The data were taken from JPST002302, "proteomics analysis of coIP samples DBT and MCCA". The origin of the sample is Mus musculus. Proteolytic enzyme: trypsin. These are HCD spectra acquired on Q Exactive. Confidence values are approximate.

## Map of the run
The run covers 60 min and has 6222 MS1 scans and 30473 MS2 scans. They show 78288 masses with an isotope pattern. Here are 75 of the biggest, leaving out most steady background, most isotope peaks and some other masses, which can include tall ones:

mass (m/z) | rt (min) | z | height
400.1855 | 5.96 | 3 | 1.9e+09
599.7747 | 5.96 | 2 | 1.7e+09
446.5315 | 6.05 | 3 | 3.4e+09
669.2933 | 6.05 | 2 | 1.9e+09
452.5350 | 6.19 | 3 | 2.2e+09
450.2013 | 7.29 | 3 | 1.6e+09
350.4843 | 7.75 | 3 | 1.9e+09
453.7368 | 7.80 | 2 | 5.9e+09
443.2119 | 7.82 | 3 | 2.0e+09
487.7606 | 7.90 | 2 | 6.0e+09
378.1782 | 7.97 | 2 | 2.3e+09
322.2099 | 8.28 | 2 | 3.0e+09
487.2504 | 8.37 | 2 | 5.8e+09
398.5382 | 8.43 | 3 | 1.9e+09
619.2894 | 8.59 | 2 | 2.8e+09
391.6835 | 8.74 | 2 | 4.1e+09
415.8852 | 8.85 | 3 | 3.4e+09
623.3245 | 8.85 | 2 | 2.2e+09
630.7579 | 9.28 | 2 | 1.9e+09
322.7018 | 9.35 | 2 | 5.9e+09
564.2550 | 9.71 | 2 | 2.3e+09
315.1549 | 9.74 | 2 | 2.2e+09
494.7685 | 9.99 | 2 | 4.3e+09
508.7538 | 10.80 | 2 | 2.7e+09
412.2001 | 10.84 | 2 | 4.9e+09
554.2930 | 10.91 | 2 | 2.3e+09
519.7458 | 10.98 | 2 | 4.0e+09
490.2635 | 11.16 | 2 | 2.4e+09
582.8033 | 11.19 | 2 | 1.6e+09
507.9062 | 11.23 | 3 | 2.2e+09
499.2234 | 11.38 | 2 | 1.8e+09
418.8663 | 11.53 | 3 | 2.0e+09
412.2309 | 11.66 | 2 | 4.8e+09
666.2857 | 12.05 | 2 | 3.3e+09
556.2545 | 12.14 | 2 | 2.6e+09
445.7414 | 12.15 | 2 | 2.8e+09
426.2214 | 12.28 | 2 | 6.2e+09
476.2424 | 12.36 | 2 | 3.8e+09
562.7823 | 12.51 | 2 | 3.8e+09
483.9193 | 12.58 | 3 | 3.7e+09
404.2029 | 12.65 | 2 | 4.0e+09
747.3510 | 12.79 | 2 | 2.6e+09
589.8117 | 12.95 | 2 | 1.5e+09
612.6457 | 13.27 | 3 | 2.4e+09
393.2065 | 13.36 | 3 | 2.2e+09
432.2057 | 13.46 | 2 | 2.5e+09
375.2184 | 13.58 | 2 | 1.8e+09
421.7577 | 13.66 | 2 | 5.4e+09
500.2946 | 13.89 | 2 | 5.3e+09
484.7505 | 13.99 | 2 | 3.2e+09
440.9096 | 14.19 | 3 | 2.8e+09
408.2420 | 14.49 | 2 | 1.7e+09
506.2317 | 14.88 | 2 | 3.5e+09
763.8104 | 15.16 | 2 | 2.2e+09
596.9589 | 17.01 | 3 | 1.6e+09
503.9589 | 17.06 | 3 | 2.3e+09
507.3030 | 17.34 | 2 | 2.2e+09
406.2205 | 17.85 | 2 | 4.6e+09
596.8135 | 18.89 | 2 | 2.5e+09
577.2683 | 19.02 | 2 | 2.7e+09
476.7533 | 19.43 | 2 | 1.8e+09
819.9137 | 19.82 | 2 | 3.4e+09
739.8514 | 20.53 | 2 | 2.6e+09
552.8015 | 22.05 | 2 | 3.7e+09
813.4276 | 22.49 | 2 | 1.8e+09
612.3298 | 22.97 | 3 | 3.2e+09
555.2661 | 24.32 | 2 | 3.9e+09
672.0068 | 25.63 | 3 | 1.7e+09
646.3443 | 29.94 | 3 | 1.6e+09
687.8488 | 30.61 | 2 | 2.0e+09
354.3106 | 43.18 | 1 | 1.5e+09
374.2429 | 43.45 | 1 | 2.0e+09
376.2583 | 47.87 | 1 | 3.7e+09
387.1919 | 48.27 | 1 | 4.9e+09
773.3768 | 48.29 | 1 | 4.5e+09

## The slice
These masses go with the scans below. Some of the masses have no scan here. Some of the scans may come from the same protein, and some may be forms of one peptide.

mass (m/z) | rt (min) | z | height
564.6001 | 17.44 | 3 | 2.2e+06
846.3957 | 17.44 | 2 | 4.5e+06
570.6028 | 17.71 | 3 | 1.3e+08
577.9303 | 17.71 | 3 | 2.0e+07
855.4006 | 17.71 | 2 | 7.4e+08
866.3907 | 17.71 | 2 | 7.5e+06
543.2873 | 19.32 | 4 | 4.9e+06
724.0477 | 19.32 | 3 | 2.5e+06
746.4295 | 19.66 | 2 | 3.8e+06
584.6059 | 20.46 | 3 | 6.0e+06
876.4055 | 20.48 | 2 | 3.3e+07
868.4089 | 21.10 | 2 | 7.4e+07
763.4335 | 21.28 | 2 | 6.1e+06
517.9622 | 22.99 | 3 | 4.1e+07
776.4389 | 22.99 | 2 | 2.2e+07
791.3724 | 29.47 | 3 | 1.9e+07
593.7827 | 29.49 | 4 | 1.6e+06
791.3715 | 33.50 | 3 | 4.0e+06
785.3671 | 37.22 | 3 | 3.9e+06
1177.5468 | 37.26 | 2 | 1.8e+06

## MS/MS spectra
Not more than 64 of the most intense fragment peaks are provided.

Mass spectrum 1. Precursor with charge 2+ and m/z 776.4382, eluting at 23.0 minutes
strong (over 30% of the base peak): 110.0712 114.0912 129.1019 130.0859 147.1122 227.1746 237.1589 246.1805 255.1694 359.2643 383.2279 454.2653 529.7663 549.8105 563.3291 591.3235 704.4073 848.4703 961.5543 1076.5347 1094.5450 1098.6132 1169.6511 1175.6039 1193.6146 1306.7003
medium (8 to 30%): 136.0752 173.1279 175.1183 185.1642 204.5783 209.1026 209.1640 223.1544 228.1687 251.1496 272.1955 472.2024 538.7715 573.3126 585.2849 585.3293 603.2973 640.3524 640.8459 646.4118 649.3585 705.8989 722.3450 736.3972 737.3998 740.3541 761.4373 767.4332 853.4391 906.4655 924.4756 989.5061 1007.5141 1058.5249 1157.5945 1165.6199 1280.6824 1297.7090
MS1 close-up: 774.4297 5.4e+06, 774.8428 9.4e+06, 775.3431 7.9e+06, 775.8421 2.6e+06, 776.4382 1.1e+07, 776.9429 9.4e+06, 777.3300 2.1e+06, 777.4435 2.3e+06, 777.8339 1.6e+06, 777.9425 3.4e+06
Peak labels: 110.0712 -> Imm-H | 114.0912 -> a1 | 129.1019 -> y1-H2O | 130.0859 -> y1-NH3 | 147.1122 -> y1 | 209.1026 -> int. AH | 223.1544 -> int. HI-CO | 227.1746 -> a2 | 228.1687 -> y2-H2O | 237.1589 -> b2-H2O | 246.1805 -> y2 | 251.1496 -> int. HI | 255.1694 -> b2 | 359.2643 -> y3 | 383.2279 -> b3 | 454.2653 -> b4 | 538.7715 -> b10-H2O(2+) | 549.8105 -> y10(2+) | 563.3291 -> a5 | 573.3126 -> b5-H2O | 585.3293 -> y11(2+) | 591.3235 -> b5 | 640.3524 -> y12-H2O(2+) | 640.8459 -> y12-NH3(2+) | 646.4118 -> y6 | 649.3585 -> y12(2+) | 704.4073 -> b6 | 705.8989 -> y13(2+) | 761.4373 -> y7 | 767.4332 -> p-H2O(2+) | 848.4703 -> y8 | 906.4655 -> b8 | 961.5543 -> y9 | 989.5061 -> b9-H2O | 1007.5141 -> b9 | 1076.5347 -> b10-H2O | 1094.5450 -> b10 | 1098.6132 -> y10 | 1165.6199 -> a11 | 1169.6511 -> y11 | 1175.6039 -> b11-H2O | 1193.6146 -> b11 | 1280.6824 -> y12-NH3 | 1297.7090 -> y12 | 1306.7003 -> b12
Candidate: (ac)-VLQAHISDTSVIVK (good)

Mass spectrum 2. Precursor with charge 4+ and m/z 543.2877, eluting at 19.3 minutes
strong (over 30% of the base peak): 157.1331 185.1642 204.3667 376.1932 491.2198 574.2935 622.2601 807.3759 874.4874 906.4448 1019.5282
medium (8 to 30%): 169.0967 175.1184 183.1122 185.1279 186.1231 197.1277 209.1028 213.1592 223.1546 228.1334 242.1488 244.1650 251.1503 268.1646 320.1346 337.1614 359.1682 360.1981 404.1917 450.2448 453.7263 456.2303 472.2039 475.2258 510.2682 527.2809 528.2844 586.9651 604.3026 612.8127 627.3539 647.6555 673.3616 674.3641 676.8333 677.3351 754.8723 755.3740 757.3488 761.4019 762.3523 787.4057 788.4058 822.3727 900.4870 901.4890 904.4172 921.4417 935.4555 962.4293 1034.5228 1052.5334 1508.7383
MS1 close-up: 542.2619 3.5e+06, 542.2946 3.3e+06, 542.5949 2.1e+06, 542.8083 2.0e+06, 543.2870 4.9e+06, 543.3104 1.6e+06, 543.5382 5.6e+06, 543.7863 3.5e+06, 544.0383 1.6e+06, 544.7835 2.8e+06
Peak labels: 175.1184 -> y1 | 185.1642 -> a2 | 209.1028 -> int. AH | 213.1592 -> b2 | 223.1546 -> int. HI-CO | 242.1488 -> int. LQ | 251.1503 -> int. HI | 337.1614 -> int. QAH | 359.1682 -> y3-NH3 | 376.1932 -> y3 | 404.1917 -> y6(2+) | 450.2448 -> int. LQAH | 453.7263 -> y7(2+) | 491.2198 -> y4 | 510.2682 -> y8(2+) | 586.9651 -> y15(3+) | 622.2601 -> y5 | 754.8723 -> y13(2+) | 755.3740 -> y13(2+)+i | 807.3759 -> y6 | 906.4448 -> y7 | 1019.5282 -> y8 | 1034.5228 -> b10-H2O | 1052.5334 -> b10 | 1508.7383 -> y13
Candidate: VLQAHISDTSVIVK(cam)MDNSR (good)

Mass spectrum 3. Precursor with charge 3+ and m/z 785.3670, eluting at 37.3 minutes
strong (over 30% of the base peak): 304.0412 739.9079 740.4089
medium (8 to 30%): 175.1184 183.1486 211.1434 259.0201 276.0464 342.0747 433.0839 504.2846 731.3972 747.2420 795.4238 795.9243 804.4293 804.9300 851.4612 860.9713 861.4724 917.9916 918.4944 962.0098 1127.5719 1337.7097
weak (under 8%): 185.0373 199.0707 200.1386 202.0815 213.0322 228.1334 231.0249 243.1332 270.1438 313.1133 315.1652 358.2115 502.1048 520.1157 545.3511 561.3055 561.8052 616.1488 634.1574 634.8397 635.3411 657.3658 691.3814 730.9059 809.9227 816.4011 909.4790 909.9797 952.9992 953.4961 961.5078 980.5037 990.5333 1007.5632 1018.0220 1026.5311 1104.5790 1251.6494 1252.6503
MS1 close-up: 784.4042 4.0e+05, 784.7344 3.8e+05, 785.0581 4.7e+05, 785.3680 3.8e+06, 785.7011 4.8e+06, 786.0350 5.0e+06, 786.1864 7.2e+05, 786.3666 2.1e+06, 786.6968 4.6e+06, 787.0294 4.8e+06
Peak labels: 175.1184 -> y1 | 183.1486 -> int. PL-CO | 200.1386 -> int. NL-CO | 202.0815 -> int. SN | 211.1434 -> int. PL | 228.1334 -> int. NL | 243.1332 -> int. LE | 276.0464 -> a2 | 304.0412 -> b2 | 315.1652 -> int. SNL | 358.2115 -> int. PLF | 433.0839 -> b3 | 502.1048 -> b4-H2O | 504.2846 -> y8(2+) | 520.1157 -> b4 | 545.3511 -> y4 | 561.3055 -> y9(2+) | 561.8052 -> y9(2+)+i | 616.1488 -> b5-H2O | 634.1574 -> b5 | 634.8397 -> y10(2+) | 635.3411 -> y10(2+)+i | 657.3658 -> y5-NH3 | 691.3814 -> y11(2+) | 730.9059 -> y12-H2O(2+) | 731.3972 -> y12-NH3(2+) | 739.9079 -> y12(2+) | 740.4089 -> y12(2+)+i | 747.2420 -> b6 | 795.4238 -> y13-H2O(2+) | 795.9243 -> y13-H2O(2+)+i | 804.4293 -> y13(2+) | 804.9300 -> y13(2+)+i | 860.9713 -> y14(2+) | 861.4724 -> y14(2+)+i | 909.4790 -> y15-NH3(2+) | 917.9916 -> y15(2+) | 918.4944 -> y15(2+)+i | 952.9992 -> y16-NH3(2+) | 953.4961 -> y16-NH3(2+)+i | 961.5078 -> y16(2+) | 962.0098 -> y16(2+)+i | 990.5333 -> y8-NH3 | 1007.5632 -> y8 | 1104.5790 -> y9-NH3 | 1251.6494 -> y10-NH3 | 1252.6503 -> y10-NH3+i
Candidate: C(pyrocam)C(cam)ESNLEPLFNGYIETLRR (good)

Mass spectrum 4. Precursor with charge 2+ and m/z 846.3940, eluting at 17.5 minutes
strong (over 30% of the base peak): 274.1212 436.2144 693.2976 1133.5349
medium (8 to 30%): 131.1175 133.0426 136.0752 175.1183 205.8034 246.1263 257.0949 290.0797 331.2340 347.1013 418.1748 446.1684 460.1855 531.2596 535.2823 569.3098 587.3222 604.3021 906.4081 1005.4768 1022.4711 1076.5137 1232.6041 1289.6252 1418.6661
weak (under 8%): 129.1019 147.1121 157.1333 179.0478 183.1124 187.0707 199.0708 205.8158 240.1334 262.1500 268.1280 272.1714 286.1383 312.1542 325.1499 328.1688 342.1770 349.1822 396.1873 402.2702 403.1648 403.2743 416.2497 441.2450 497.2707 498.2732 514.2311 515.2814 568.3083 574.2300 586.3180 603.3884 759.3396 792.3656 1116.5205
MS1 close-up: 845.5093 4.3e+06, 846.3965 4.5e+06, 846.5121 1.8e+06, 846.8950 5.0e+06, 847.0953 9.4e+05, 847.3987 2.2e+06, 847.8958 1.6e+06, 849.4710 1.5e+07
Peak labels: 133.0426 -> Imm-C(cam) | 175.1183 -> y1 | 187.0707 -> int. EG | 246.1263 -> a2 | 262.1500 -> y2 | 268.1280 -> int. EGV-H2O | 274.1212 -> b2 | 286.1383 -> int. EGV | 290.0797 -> int. C(cam)E | 347.1013 -> int. C(cam)EG | 349.1822 -> y3 | 403.1648 -> b3 | 436.2144 -> y4 | 446.1684 -> int. C(cam)EGV | 460.1855 -> b4 | 535.2823 -> y5 | 1076.5137 -> y10 | 1133.5349 -> y11 | 1232.6041 -> y12 | 1289.6252 -> y13 | 1418.6661 -> y14
Candidate: LC(cam)EGVGS(-h2o)VNVC(cam)VSSSR (good)

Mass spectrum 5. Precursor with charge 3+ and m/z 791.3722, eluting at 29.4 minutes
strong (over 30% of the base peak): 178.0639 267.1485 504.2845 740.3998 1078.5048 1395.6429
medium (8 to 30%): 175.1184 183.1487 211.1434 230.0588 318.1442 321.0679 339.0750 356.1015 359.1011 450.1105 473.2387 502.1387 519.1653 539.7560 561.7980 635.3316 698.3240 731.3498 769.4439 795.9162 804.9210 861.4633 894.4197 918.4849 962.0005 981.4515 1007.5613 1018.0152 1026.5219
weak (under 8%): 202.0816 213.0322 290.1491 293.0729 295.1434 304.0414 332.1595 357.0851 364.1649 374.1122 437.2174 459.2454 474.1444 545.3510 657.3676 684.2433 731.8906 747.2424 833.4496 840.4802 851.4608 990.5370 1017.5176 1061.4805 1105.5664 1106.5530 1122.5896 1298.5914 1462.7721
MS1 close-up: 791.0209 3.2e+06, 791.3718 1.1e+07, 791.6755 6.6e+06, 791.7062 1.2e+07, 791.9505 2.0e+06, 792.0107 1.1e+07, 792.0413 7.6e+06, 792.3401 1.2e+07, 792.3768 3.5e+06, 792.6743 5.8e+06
Against scan 3, this peptide measures about 18.02 Da heavier. Recurring here: scan 3's y1, y4, y8 and y8(2+).
Peak labels: 175.1184 -> y1 | 183.1487 -> int. PL-CO | 202.0816 -> int. SN | 211.1434 -> int. PL | 293.0729 -> a2 | 321.0679 -> b2 | 450.1105 -> b3 | 473.2387 -> int. PLFN(deam) | 504.2845 -> y8(2+) | 545.3510 -> y4 | 561.7980 -> y9(2+) | 635.3316 -> y10(2+) | 657.3676 -> y5-NH3 | 731.8906 -> y12-NH3(2+) | 740.3998 -> y12(2+) | 747.2424 -> b6-NH3 | 795.9162 -> y13-H2O(2+) | 804.9210 -> y13(2+) | 861.4633 -> y14(2+) | 918.4849 -> y15(2+) | 962.0005 -> y16(2+) | 990.5370 -> y8-NH3 | 1007.5613 -> y8 | 1017.5176 -> y17-H2O(2+) | 1018.0152 -> y17-NH3(2+) | 1026.5219 -> y17(2+) | 1105.5664 -> y9-NH3 | 1122.5896 -> y9 | 1462.7721 -> y12-NH3
Candidate: C(cam)C(cam)ESNLEPLFN(deam)GYIETLRR (firm)

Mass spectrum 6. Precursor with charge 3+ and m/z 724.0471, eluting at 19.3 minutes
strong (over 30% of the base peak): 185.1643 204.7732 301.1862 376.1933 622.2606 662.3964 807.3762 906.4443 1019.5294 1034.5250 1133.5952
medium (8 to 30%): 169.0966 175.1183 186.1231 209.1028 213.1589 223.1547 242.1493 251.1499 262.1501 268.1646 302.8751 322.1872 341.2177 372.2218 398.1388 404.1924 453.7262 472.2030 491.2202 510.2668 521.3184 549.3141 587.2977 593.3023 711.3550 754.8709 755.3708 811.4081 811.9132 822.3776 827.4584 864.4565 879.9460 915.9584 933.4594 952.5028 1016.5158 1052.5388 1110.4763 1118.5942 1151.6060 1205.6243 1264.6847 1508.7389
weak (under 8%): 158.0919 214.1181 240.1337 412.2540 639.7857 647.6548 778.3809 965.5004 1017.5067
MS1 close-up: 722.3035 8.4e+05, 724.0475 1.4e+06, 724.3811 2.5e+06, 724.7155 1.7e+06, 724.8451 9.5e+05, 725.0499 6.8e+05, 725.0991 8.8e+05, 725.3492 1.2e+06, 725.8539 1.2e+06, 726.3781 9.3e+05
The same neutral mass as scan 2, at another charge and at about the same time. The peaks in common include that scan's y6, y6(2+), y7, y7(2+), y8, y8(2+), y13 and y13(2+).
Peak labels: 158.0919 -> y1-NH3 | 175.1183 -> y1 | 185.1643 -> a2 | 209.1028 -> int. AH | 213.1589 -> b2 | 223.1547 -> int. HI-CO | 242.1493 -> int. LQ | 251.1499 -> int. HI | 262.1501 -> y2 | 322.1872 -> int. AHI | 341.2177 -> b3 | 376.1933 -> y3 | 404.1924 -> y6(2+) | 412.2540 -> b4 | 453.7262 -> y7(2+) | 491.2202 -> y4 | 510.2668 -> y8(2+) | 521.3184 -> a5 | 549.3141 -> b5 | 622.2606 -> y5 | 662.3964 -> b6 | 711.3550 -> y12(2+) | 754.8709 -> y13(2+) | 755.3708 -> y13(2+)+i | 807.3762 -> y6 | 811.4081 -> y14(2+) | 811.9132 -> y14(2+)+i | 864.4565 -> b8 | 879.9460 -> y15(2+) | 906.4443 -> y7 | 965.5004 -> b9 | 1019.5294 -> y8 | 1034.5250 -> b10-H2O | 1052.5388 -> b10 | 1118.5942 -> y9 | 1133.5952 -> b11-H2O | 1151.6060 -> b11 | 1205.6243 -> y10 | 1264.6847 -> b12 | 1508.7389 -> y13
Candidate: VLQAHISDTSVIVK(cam)MDNSR (good)

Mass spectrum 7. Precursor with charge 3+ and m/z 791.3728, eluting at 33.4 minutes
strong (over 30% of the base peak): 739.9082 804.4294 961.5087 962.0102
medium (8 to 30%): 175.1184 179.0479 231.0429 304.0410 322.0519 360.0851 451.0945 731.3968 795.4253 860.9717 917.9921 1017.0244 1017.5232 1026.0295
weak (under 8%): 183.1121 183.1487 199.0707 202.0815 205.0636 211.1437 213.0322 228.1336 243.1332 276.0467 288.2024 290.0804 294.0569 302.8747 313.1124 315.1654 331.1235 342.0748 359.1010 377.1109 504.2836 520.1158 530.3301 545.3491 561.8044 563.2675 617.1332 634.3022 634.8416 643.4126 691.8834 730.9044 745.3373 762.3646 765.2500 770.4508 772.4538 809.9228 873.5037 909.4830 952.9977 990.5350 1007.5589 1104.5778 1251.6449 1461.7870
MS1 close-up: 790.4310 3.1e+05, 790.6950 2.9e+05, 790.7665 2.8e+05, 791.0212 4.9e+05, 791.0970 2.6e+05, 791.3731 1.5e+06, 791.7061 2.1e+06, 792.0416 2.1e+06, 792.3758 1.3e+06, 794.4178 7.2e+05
Peak labels: 175.1184 -> y1 | 183.1487 -> int. PL-CO | 202.0815 -> int. SN | 211.1437 -> int. PL | 228.1336 -> int. NL | 243.1332 -> int. LE | 290.0804 -> int. C(cam)E | 313.1124 -> int. ESN-H2O | 315.1654 -> int. SNL | 331.1235 -> int. ESN | 359.1010 -> int. C(cam)ES-H2O | 377.1109 -> int. C(cam)ES | 504.2836 -> y8(2+) | 545.3491 -> y4 | 634.8416 -> y10(2+) | 730.9044 -> y12-H2O(2+) | 731.3968 -> y12-NH3(2+) | 739.9082 -> y12(2+) | 770.4508 -> y6-NH3 | 795.4253 -> y13-H2O(2+) | 804.4294 -> y13(2+) | 860.9717 -> y14(2+) | 909.4830 -> y15-NH3(2+) | 917.9921 -> y15(2+) | 952.9977 -> y16-NH3(2+) | 961.5087 -> y16(2+) | 962.0102 -> y16(2+)+i | 990.5350 -> y8-NH3 | 1007.5589 -> y8 | 1017.0244 -> y17-H2O(2+) | 1017.5232 -> y17-NH3(2+) | 1026.0295 -> y17(2+) | 1104.5778 -> y9-NH3 | 1251.6449 -> y10-NH3 | 1461.7870 -> y12-NH3
Candidate: C(cam)C(cam)ESNLEPLFNGYIETLRR with an M+1 precursor (tentative)

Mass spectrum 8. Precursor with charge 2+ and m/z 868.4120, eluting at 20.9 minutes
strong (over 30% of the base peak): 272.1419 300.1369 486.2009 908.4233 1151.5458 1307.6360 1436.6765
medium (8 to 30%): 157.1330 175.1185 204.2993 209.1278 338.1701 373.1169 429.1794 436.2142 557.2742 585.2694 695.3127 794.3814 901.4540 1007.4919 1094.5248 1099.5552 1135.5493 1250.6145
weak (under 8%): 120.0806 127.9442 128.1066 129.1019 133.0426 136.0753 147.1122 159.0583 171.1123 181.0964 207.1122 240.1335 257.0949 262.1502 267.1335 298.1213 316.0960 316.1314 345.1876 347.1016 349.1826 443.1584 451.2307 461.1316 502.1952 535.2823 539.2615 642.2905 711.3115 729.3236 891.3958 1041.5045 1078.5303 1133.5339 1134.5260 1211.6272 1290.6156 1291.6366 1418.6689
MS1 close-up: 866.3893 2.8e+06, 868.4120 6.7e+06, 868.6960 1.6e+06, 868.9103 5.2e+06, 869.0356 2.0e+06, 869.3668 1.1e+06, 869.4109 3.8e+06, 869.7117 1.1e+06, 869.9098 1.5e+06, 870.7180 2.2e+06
Against scan 4, the neutral mass is about 44.04 Da heavier. Shared peaks include that scan's y1, y2, y3, y4 and y5.
Peak labels: 133.0426 -> Imm-C(cam) | 175.1185 -> y1 | 262.1502 -> y2 | 272.1419 -> a2 | 300.1369 -> b2 | 347.1016 -> int. C(cam)EG | 349.1826 -> y3 | 429.1794 -> b3 | 436.2142 -> y4 | 486.2009 -> b4 | 535.2823 -> y5 | 557.2742 -> a5 | 585.2694 -> b5 | 642.2905 -> b6 | 695.3127 -> y6 | 711.3115 -> b7-H2O | 729.3236 -> b7 | 794.3814 -> y7 | 891.3958 -> y8-NH3 | 908.4233 -> y8 | 1007.4919 -> y9 | 1041.5045 -> b10 | 1094.5248 -> y10 | 1133.5339 -> y11-H2O | 1134.5260 -> y11-NH3 | 1151.5458 -> y11 | 1250.6145 -> y12 | 1290.6156 -> y13-NH3 | 1307.6360 -> y13 | 1418.6689 -> y14-H2O | 1436.6765 -> y14
Candidate: (+26)-LC(cam)EGVGSVNVC(cam)VSSSR (good)

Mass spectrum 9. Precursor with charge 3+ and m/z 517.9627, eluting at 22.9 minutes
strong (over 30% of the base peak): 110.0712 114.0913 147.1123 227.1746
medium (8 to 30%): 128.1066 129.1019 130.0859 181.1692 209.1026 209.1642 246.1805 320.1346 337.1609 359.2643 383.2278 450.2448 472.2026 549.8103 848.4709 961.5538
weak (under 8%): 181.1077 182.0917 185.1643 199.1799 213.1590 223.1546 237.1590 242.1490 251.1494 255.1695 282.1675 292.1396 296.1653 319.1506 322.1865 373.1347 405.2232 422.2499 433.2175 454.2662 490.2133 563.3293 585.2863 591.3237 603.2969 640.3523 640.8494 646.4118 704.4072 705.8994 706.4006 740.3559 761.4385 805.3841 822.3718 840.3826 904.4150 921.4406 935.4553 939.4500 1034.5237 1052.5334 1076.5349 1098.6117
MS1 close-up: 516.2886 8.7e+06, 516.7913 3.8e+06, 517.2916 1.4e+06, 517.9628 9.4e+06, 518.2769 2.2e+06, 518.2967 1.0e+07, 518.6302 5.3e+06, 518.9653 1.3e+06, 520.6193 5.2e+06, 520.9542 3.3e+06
Same neutral mass as scan 1, in a different charge state and at about the same time. Shared peaks include scan 1's y3, y6, y7, y8, y9, y10, y10(2+) and y13(2+).
Peak labels: 110.0712 -> Imm-H | 114.0913 -> a1 | 129.1019 -> y1-H2O | 130.0859 -> y1-NH3 | 147.1123 -> y1 | 181.1077 -> int. AH-CO | 185.1643 -> int. VI-CO | 209.1026 -> int. AH | 213.1590 -> int. VI | 223.1546 -> int. HI-CO | 227.1746 -> a2 | 237.1590 -> b2-H2O | 242.1490 -> int. LQ | 246.1805 -> y2 | 251.1494 -> int. HI | 255.1695 -> b2 | 296.1653 -> b5(2+) | 322.1865 -> int. AHI | 337.1609 -> int. QAH | 359.2643 -> y3 | 383.2278 -> b3 | 450.2448 -> int. LQAH | 454.2662 -> b4 | 549.8103 -> y10(2+) | 563.3293 -> a5 | 591.3237 -> b5 | 640.3523 -> y12-H2O(2+) | 640.8494 -> y12-NH3(2+) | 646.4118 -> y6 | 704.4072 -> b6 | 705.8994 -> y13(2+) | 706.4006 -> y13(2+)+i | 761.4385 -> y7 | 848.4709 -> y8 | 961.5538 -> y9 | 1076.5349 -> b10-H2O | 1098.6117 -> y10
Candidate: (ac)-VLQAHISDTSVIVK (good)

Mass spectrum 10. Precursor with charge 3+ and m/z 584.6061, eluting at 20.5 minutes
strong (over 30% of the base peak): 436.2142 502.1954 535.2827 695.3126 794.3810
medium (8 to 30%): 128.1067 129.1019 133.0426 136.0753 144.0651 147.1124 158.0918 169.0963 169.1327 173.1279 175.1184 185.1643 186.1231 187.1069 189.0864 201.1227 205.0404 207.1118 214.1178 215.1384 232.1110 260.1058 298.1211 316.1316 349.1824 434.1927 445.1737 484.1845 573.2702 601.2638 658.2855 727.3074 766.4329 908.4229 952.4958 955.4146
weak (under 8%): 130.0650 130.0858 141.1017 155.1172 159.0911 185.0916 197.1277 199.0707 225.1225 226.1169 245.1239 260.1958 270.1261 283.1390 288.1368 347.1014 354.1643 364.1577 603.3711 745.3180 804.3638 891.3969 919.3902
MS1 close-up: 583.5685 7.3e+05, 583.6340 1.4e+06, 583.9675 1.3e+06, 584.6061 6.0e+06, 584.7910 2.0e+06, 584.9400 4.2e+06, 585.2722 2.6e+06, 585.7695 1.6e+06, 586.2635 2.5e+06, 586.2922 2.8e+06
Compared with scan 8, the neutral mass is about 15.99 Da heavier. Shared peaks include scan 8's y1, y3, y4, y5, y6, y7 and y8. Shifted by that mass: scan 8's b2 to 316.1316, b3 to 445.1737, b4 to 502.1954, b5 to 601.2638, b6 to 658.2855.
Peak labels: 128.1067 -> a1 | 133.0426 -> Imm-C(cam) | 158.0918 -> y1-NH3 | 169.0963 -> int. SV-H2O | 175.1184 -> y1 | 186.1231 -> int. VN-CO | 187.1069 -> int. SV | 214.1178 -> int. VN | 232.1110 -> int. VC(cam)-CO | 245.1239 -> y2-NH3 | 260.1058 -> int. VC(cam) | 288.1368 -> a2 | 298.1211 -> b2-H2O | 316.1316 -> b2 | 347.1014 -> int. C(cam)EG | 349.1824 -> y3 | 436.2142 -> y4 | 445.1737 -> b3 | 484.1845 -> b4-H2O | 502.1954 -> b4 | 535.2827 -> y5 | 573.2702 -> a5 | 601.2638 -> b5 | 658.2855 -> b6 | 695.3126 -> y6 | 727.3074 -> b7-H2O | 745.3180 -> b7 | 794.3810 -> y7 | 891.3969 -> y8-NH3 | 908.4229 -> y8
Candidate: (ac)-LC(cam)EGVGSVNVC(cam)VSSSR (good)

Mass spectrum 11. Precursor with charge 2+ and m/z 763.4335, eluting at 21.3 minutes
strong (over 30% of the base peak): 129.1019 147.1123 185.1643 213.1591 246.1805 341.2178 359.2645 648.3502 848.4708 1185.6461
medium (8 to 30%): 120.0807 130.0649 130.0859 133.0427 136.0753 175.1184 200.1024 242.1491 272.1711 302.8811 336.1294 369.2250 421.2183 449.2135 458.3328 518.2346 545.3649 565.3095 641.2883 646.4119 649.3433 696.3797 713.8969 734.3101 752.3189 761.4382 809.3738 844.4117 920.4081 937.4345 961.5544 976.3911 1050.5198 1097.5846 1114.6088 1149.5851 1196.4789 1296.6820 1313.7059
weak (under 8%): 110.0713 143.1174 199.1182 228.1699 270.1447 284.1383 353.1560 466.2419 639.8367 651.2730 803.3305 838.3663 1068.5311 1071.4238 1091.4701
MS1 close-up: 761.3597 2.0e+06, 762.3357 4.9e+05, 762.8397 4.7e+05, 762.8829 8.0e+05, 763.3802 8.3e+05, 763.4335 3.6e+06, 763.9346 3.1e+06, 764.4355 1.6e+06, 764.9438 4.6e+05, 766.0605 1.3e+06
Against scan 1, this peptide measures about 26.01 Da lighter. Shared peaks include that scan's y1, y2, y3, y6, y7, y8 and y9. Moved by the same mass: that scan's b5 to 565.3095, b10 to 1068.5311.
Peak labels: 110.0713 -> Imm-H | 129.1019 -> y1-H2O | 130.0859 -> y1-NH3 | 147.1123 -> y1 | 185.1643 -> a2 | 200.1024 -> int. QA | 213.1591 -> b2 | 228.1699 -> y2-H2O | 242.1491 -> int. LQ | 246.1805 -> y2 | 341.2178 -> b3 | 353.1560 -> int. QAH(ox) | 359.2645 -> y3 | 458.3328 -> y4 | 466.2419 -> int. LQAH(ox) | 545.3649 -> y5 | 565.3095 -> b5 | 646.4119 -> y6 | 648.3502 -> y12-H2O(2+) | 713.8969 -> y13(2+) | 761.4382 -> y7 | 848.4708 -> y8 | 961.5544 -> y9 | 1050.5198 -> b10-H2O | 1068.5311 -> b10 | 1097.5846 -> y10-NH3 | 1114.6088 -> y10 | 1149.5851 -> b11-H2O | 1185.6461 -> y11 | 1296.6820 -> y12-NH3 | 1313.7059 -> y12
Candidate: VLQAH(ox)ISDTSVIVK (good)

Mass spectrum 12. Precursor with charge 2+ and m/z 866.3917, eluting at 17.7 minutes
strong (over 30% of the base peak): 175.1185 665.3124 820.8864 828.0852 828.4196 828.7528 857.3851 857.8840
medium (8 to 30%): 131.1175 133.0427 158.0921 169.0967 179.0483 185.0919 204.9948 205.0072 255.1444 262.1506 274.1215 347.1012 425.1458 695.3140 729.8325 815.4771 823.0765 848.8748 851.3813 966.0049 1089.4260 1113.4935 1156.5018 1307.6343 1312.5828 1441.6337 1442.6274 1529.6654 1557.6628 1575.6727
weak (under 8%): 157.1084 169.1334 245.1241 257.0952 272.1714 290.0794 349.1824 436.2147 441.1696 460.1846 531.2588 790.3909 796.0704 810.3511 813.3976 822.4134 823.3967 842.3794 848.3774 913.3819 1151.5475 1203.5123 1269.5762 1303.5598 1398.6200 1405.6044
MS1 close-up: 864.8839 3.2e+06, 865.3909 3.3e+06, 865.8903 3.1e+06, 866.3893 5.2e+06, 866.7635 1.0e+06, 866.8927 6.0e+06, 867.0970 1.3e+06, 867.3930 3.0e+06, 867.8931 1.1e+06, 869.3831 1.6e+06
Compared with scan 8, this peptide measures about 4.04 Da lighter. Shared peaks include that scan's y1, y2, y3, y4, y6, y11 and y13. Moved by the same mass: that scan's b3 to 425.1458.
Peak labels: 133.0427 -> Imm-C(cam) | 157.1084 -> y1-H2O | 158.0921 -> y1-NH3 | 175.1185 -> y1 | 245.1241 -> y2-NH3 | 262.1506 -> y2 | 274.1215 -> b2 | 349.1824 -> y3 | 425.1458 -> b3 | 436.2147 -> y4 | 695.3140 -> y6 | 729.8325 -> y14(2+) | 857.3851 -> p-H2O(2+) | 857.8840 -> p-NH3(2+) | 1151.5475 -> y11 | 1307.6343 -> y13 | 1441.6337 -> y14-NH3 | 1442.6274 -> y14-NH3+i | 1529.6654 -> a15 | 1557.6628 -> b15
Candidate: LC(cam)EGVGSVNVC(cam)VSSSR plus a sodium ion in place of a proton (+21.982 Da), site not determined (good)

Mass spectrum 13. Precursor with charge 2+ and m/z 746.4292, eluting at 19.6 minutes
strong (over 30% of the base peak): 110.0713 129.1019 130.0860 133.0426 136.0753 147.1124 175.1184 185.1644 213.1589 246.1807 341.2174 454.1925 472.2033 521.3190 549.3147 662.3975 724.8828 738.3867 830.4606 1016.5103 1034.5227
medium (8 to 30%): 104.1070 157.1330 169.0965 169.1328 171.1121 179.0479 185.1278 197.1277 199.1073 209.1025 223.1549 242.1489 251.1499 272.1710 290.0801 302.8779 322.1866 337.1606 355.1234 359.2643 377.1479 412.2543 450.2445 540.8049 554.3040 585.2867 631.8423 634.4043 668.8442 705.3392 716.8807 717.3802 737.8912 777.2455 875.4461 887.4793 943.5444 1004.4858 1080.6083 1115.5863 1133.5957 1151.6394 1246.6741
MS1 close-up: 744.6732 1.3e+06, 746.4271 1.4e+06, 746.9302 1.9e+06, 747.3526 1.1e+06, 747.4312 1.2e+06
Peak labels: 110.0713 -> Imm-H | 129.1019 -> y1-H2O | 130.0860 -> y1-NH3 | 147.1124 -> y1 | 185.1644 -> a2 | 209.1025 -> int. AH | 213.1589 -> b2 | 223.1549 -> int. HI-CO | 242.1489 -> int. LQ | 246.1807 -> y2 | 251.1499 -> int. HI | 322.1866 -> int. AHI | 337.1606 -> int. QAH | 341.2174 -> b3 | 359.2643 -> y3 | 412.2543 -> b4 | 450.2445 -> int. LQAH | 521.3190 -> a5 | 540.8049 -> y10(2+) | 549.3147 -> b5 | 631.8423 -> y12-NH3(2+) | 634.4043 -> a6 | 662.3975 -> b6 | 830.4606 -> y8 | 943.5444 -> y9 | 1016.5103 -> b10-H2O | 1034.5227 -> b10 | 1080.6083 -> y10 | 1115.5863 -> b11-H2O | 1133.5957 -> b11 | 1151.6394 -> y11 | 1246.6741 -> b12
Candidate: VLQAHIS(-h2o)DTSVIVK (speculative); else VLQAHISDTS(-h2o)VIVK (speculative); else VLQAHISDT(-h2o)SVIVK (speculative); else VLQAHISD(-h2o)TSVIVK (speculative)
Positional isomers that this scan does not fully resolve.

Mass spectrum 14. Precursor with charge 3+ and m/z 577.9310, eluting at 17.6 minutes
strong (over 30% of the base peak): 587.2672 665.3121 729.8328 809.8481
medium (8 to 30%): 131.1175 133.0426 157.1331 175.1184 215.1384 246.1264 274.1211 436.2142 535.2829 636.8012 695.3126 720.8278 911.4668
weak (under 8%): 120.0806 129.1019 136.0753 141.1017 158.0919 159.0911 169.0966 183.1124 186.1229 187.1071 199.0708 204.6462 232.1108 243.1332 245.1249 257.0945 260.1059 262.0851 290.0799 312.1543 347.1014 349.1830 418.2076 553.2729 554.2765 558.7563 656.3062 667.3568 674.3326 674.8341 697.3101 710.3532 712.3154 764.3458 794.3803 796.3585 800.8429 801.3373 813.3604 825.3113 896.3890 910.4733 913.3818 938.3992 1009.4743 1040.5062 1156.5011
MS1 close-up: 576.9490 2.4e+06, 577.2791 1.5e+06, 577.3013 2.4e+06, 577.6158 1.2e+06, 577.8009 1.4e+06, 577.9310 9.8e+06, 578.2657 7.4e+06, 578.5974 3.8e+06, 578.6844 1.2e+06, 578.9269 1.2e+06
Same neutral mass and time as scan 12, whose b2, y3, y4, y6 and y14(2+) are here too. So this is probably the same peptide, although on its own this scan gives no match.
Peak labels: nothing assigned
Candidate: unidentified

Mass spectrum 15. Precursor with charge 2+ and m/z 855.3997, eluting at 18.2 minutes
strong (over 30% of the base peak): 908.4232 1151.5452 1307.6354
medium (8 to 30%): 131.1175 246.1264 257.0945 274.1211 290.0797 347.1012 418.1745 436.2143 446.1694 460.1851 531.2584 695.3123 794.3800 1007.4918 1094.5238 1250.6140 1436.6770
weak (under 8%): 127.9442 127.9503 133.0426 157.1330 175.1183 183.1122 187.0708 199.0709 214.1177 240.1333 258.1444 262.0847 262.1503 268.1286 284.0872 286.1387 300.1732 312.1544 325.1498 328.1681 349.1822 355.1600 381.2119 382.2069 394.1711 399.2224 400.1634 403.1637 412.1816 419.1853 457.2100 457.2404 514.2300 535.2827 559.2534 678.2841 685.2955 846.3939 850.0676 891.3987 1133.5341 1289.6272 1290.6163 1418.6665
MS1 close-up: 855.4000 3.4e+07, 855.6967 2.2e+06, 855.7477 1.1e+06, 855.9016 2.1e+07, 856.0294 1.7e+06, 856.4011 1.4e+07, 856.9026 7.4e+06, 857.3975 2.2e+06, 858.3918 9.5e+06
Relative to scan 4, the neutral mass is about 18.01 Da heavier. Shared peaks include that scan's b2, b3, b4, y1, y2, y3, y4 and y5. Shifted by that mass: scan 4's y10 to 1094.5238, y11 to 1151.5452, y12 to 1250.6140, y13 to 1307.6354, y14 to 1436.6770.
Peak labels: 133.0426 -> Imm-C(cam) | 175.1183 -> y1 | 187.0708 -> int. EG | 214.1177 -> int. VN | 246.1264 -> a2 | 262.0847 -> int. C(cam)E-CO | 262.1503 -> y2 | 268.1286 -> int. EGV-H2O | 274.1211 -> b2 | 286.1387 -> int. EGV | 290.0797 -> int. C(cam)E | 347.1012 -> int. C(cam)EG | 349.1822 -> y3 | 403.1637 -> b3 | 419.1853 -> y4-NH3 | 436.2143 -> y4 | 446.1694 -> int. C(cam)EGV | 460.1851 -> b4 | 531.2584 -> a5 | 535.2827 -> y5 | 559.2534 -> b5 | 678.2841 -> y6-NH3 | 685.2955 -> b7-H2O | 695.3123 -> y6 | 794.3800 -> y7 | 846.3939 -> p-H2O(2+) | 891.3987 -> y8-NH3 | 908.4232 -> y8 | 1007.4918 -> y9 | 1094.5238 -> y10 | 1133.5341 -> y11-H2O | 1151.5452 -> y11 | 1250.6140 -> y12 | 1289.6272 -> y13-H2O | 1290.6163 -> y13-NH3 | 1307.6354 -> y13 | 1418.6665 -> y14-H2O | 1436.6770 -> y14
Candidate: LC(cam)EGVGSVNVC(cam)VSSSR (firm)

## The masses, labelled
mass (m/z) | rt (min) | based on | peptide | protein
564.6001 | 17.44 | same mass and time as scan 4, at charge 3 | LC(cam)EGVGS(-h2o)VNVC(cam)VSSSR | Krt85 (or a close relative), a contaminant
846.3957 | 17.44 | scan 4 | LC(cam)EGVGS(-h2o)VNVC(cam)VSSSR | Krt85 (or a close relative), a contaminant
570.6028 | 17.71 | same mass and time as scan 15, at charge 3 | LC(cam)EGVGSVNVC(cam)VSSSR | Krt85 (or a close relative), a contaminant
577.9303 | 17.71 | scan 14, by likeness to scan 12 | LC(cam)EGVGSVNVC(cam)VSSSR with a sodium ion in place of a proton (+21.982 Da) (unlocalised) | Krt85 (or a close relative), a contaminant
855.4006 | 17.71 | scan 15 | LC(cam)EGVGSVNVC(cam)VSSSR | Krt85 (or a close relative), a contaminant
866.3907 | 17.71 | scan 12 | LC(cam)EGVGSVNVC(cam)VSSSR, carrying a sodium ion in place of a proton (+21.982 Da) at an undetermined site | Krt85 (or a close relative), a contaminant
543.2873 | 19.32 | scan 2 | VLQAHISDTSVIVK(cam)MDNSR | Krt85 (or a close relative), a contaminant
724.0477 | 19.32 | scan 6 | VLQAHISDTSVIVK(cam)MDNSR | Krt85 (or a close relative), a contaminant
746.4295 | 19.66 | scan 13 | VLQAHIS(-h2o)DTSVIVK (site uncertain) | Krt85 (or a close relative), a contaminant
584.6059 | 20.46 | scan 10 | (ac)-LC(cam)EGVGSVNVC(cam)VSSSR | Krt85 (or a close relative), a contaminant
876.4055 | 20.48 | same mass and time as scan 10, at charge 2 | (ac)-LC(cam)EGVGSVNVC(cam)VSSSR | Krt85 (or a close relative), a contaminant
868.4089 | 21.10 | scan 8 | (+26)-LC(cam)EGVGSVNVC(cam)VSSSR | Krt85 (or a close relative), a contaminant
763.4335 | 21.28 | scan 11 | VLQAH(ox)ISDTSVIVK | Krt85 (or a close relative), a contaminant
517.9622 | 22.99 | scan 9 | (ac)-VLQAHISDTSVIVK | Krt85 (or a close relative), a contaminant
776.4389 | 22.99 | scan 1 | (ac)-VLQAHISDTSVIVK | Krt85 (or a close relative), a contaminant
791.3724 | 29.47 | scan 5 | C(cam)C(cam)ESNLEPLFN(deam)GYIETLRR | -
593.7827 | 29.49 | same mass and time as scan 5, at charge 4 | C(cam)C(cam)ESNLEPLFN(deam)GYIETLRR | -
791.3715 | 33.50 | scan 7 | C(cam)C(cam)ESNLEPLFNGYIETLRR with an M+1 precursor (only a guess) | -
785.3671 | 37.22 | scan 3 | C(pyrocam)C(cam)ESNLEPLFNGYIETLRR | -
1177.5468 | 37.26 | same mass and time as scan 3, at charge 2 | C(pyrocam)C(cam)ESNLEPLFNGYIETLRR | -

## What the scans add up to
- Scans 1, 2, 4, 6, 8, 9, 10, 11, 12, 13 and 15: 3 peptides of Keratin, type II cuticular Hb5 (Krt85, Q9Z2T6), a common contaminant. These scans cover residues 266-284 and 434-449 of its 507 residues. 1 of the peptides could also come from a close relative.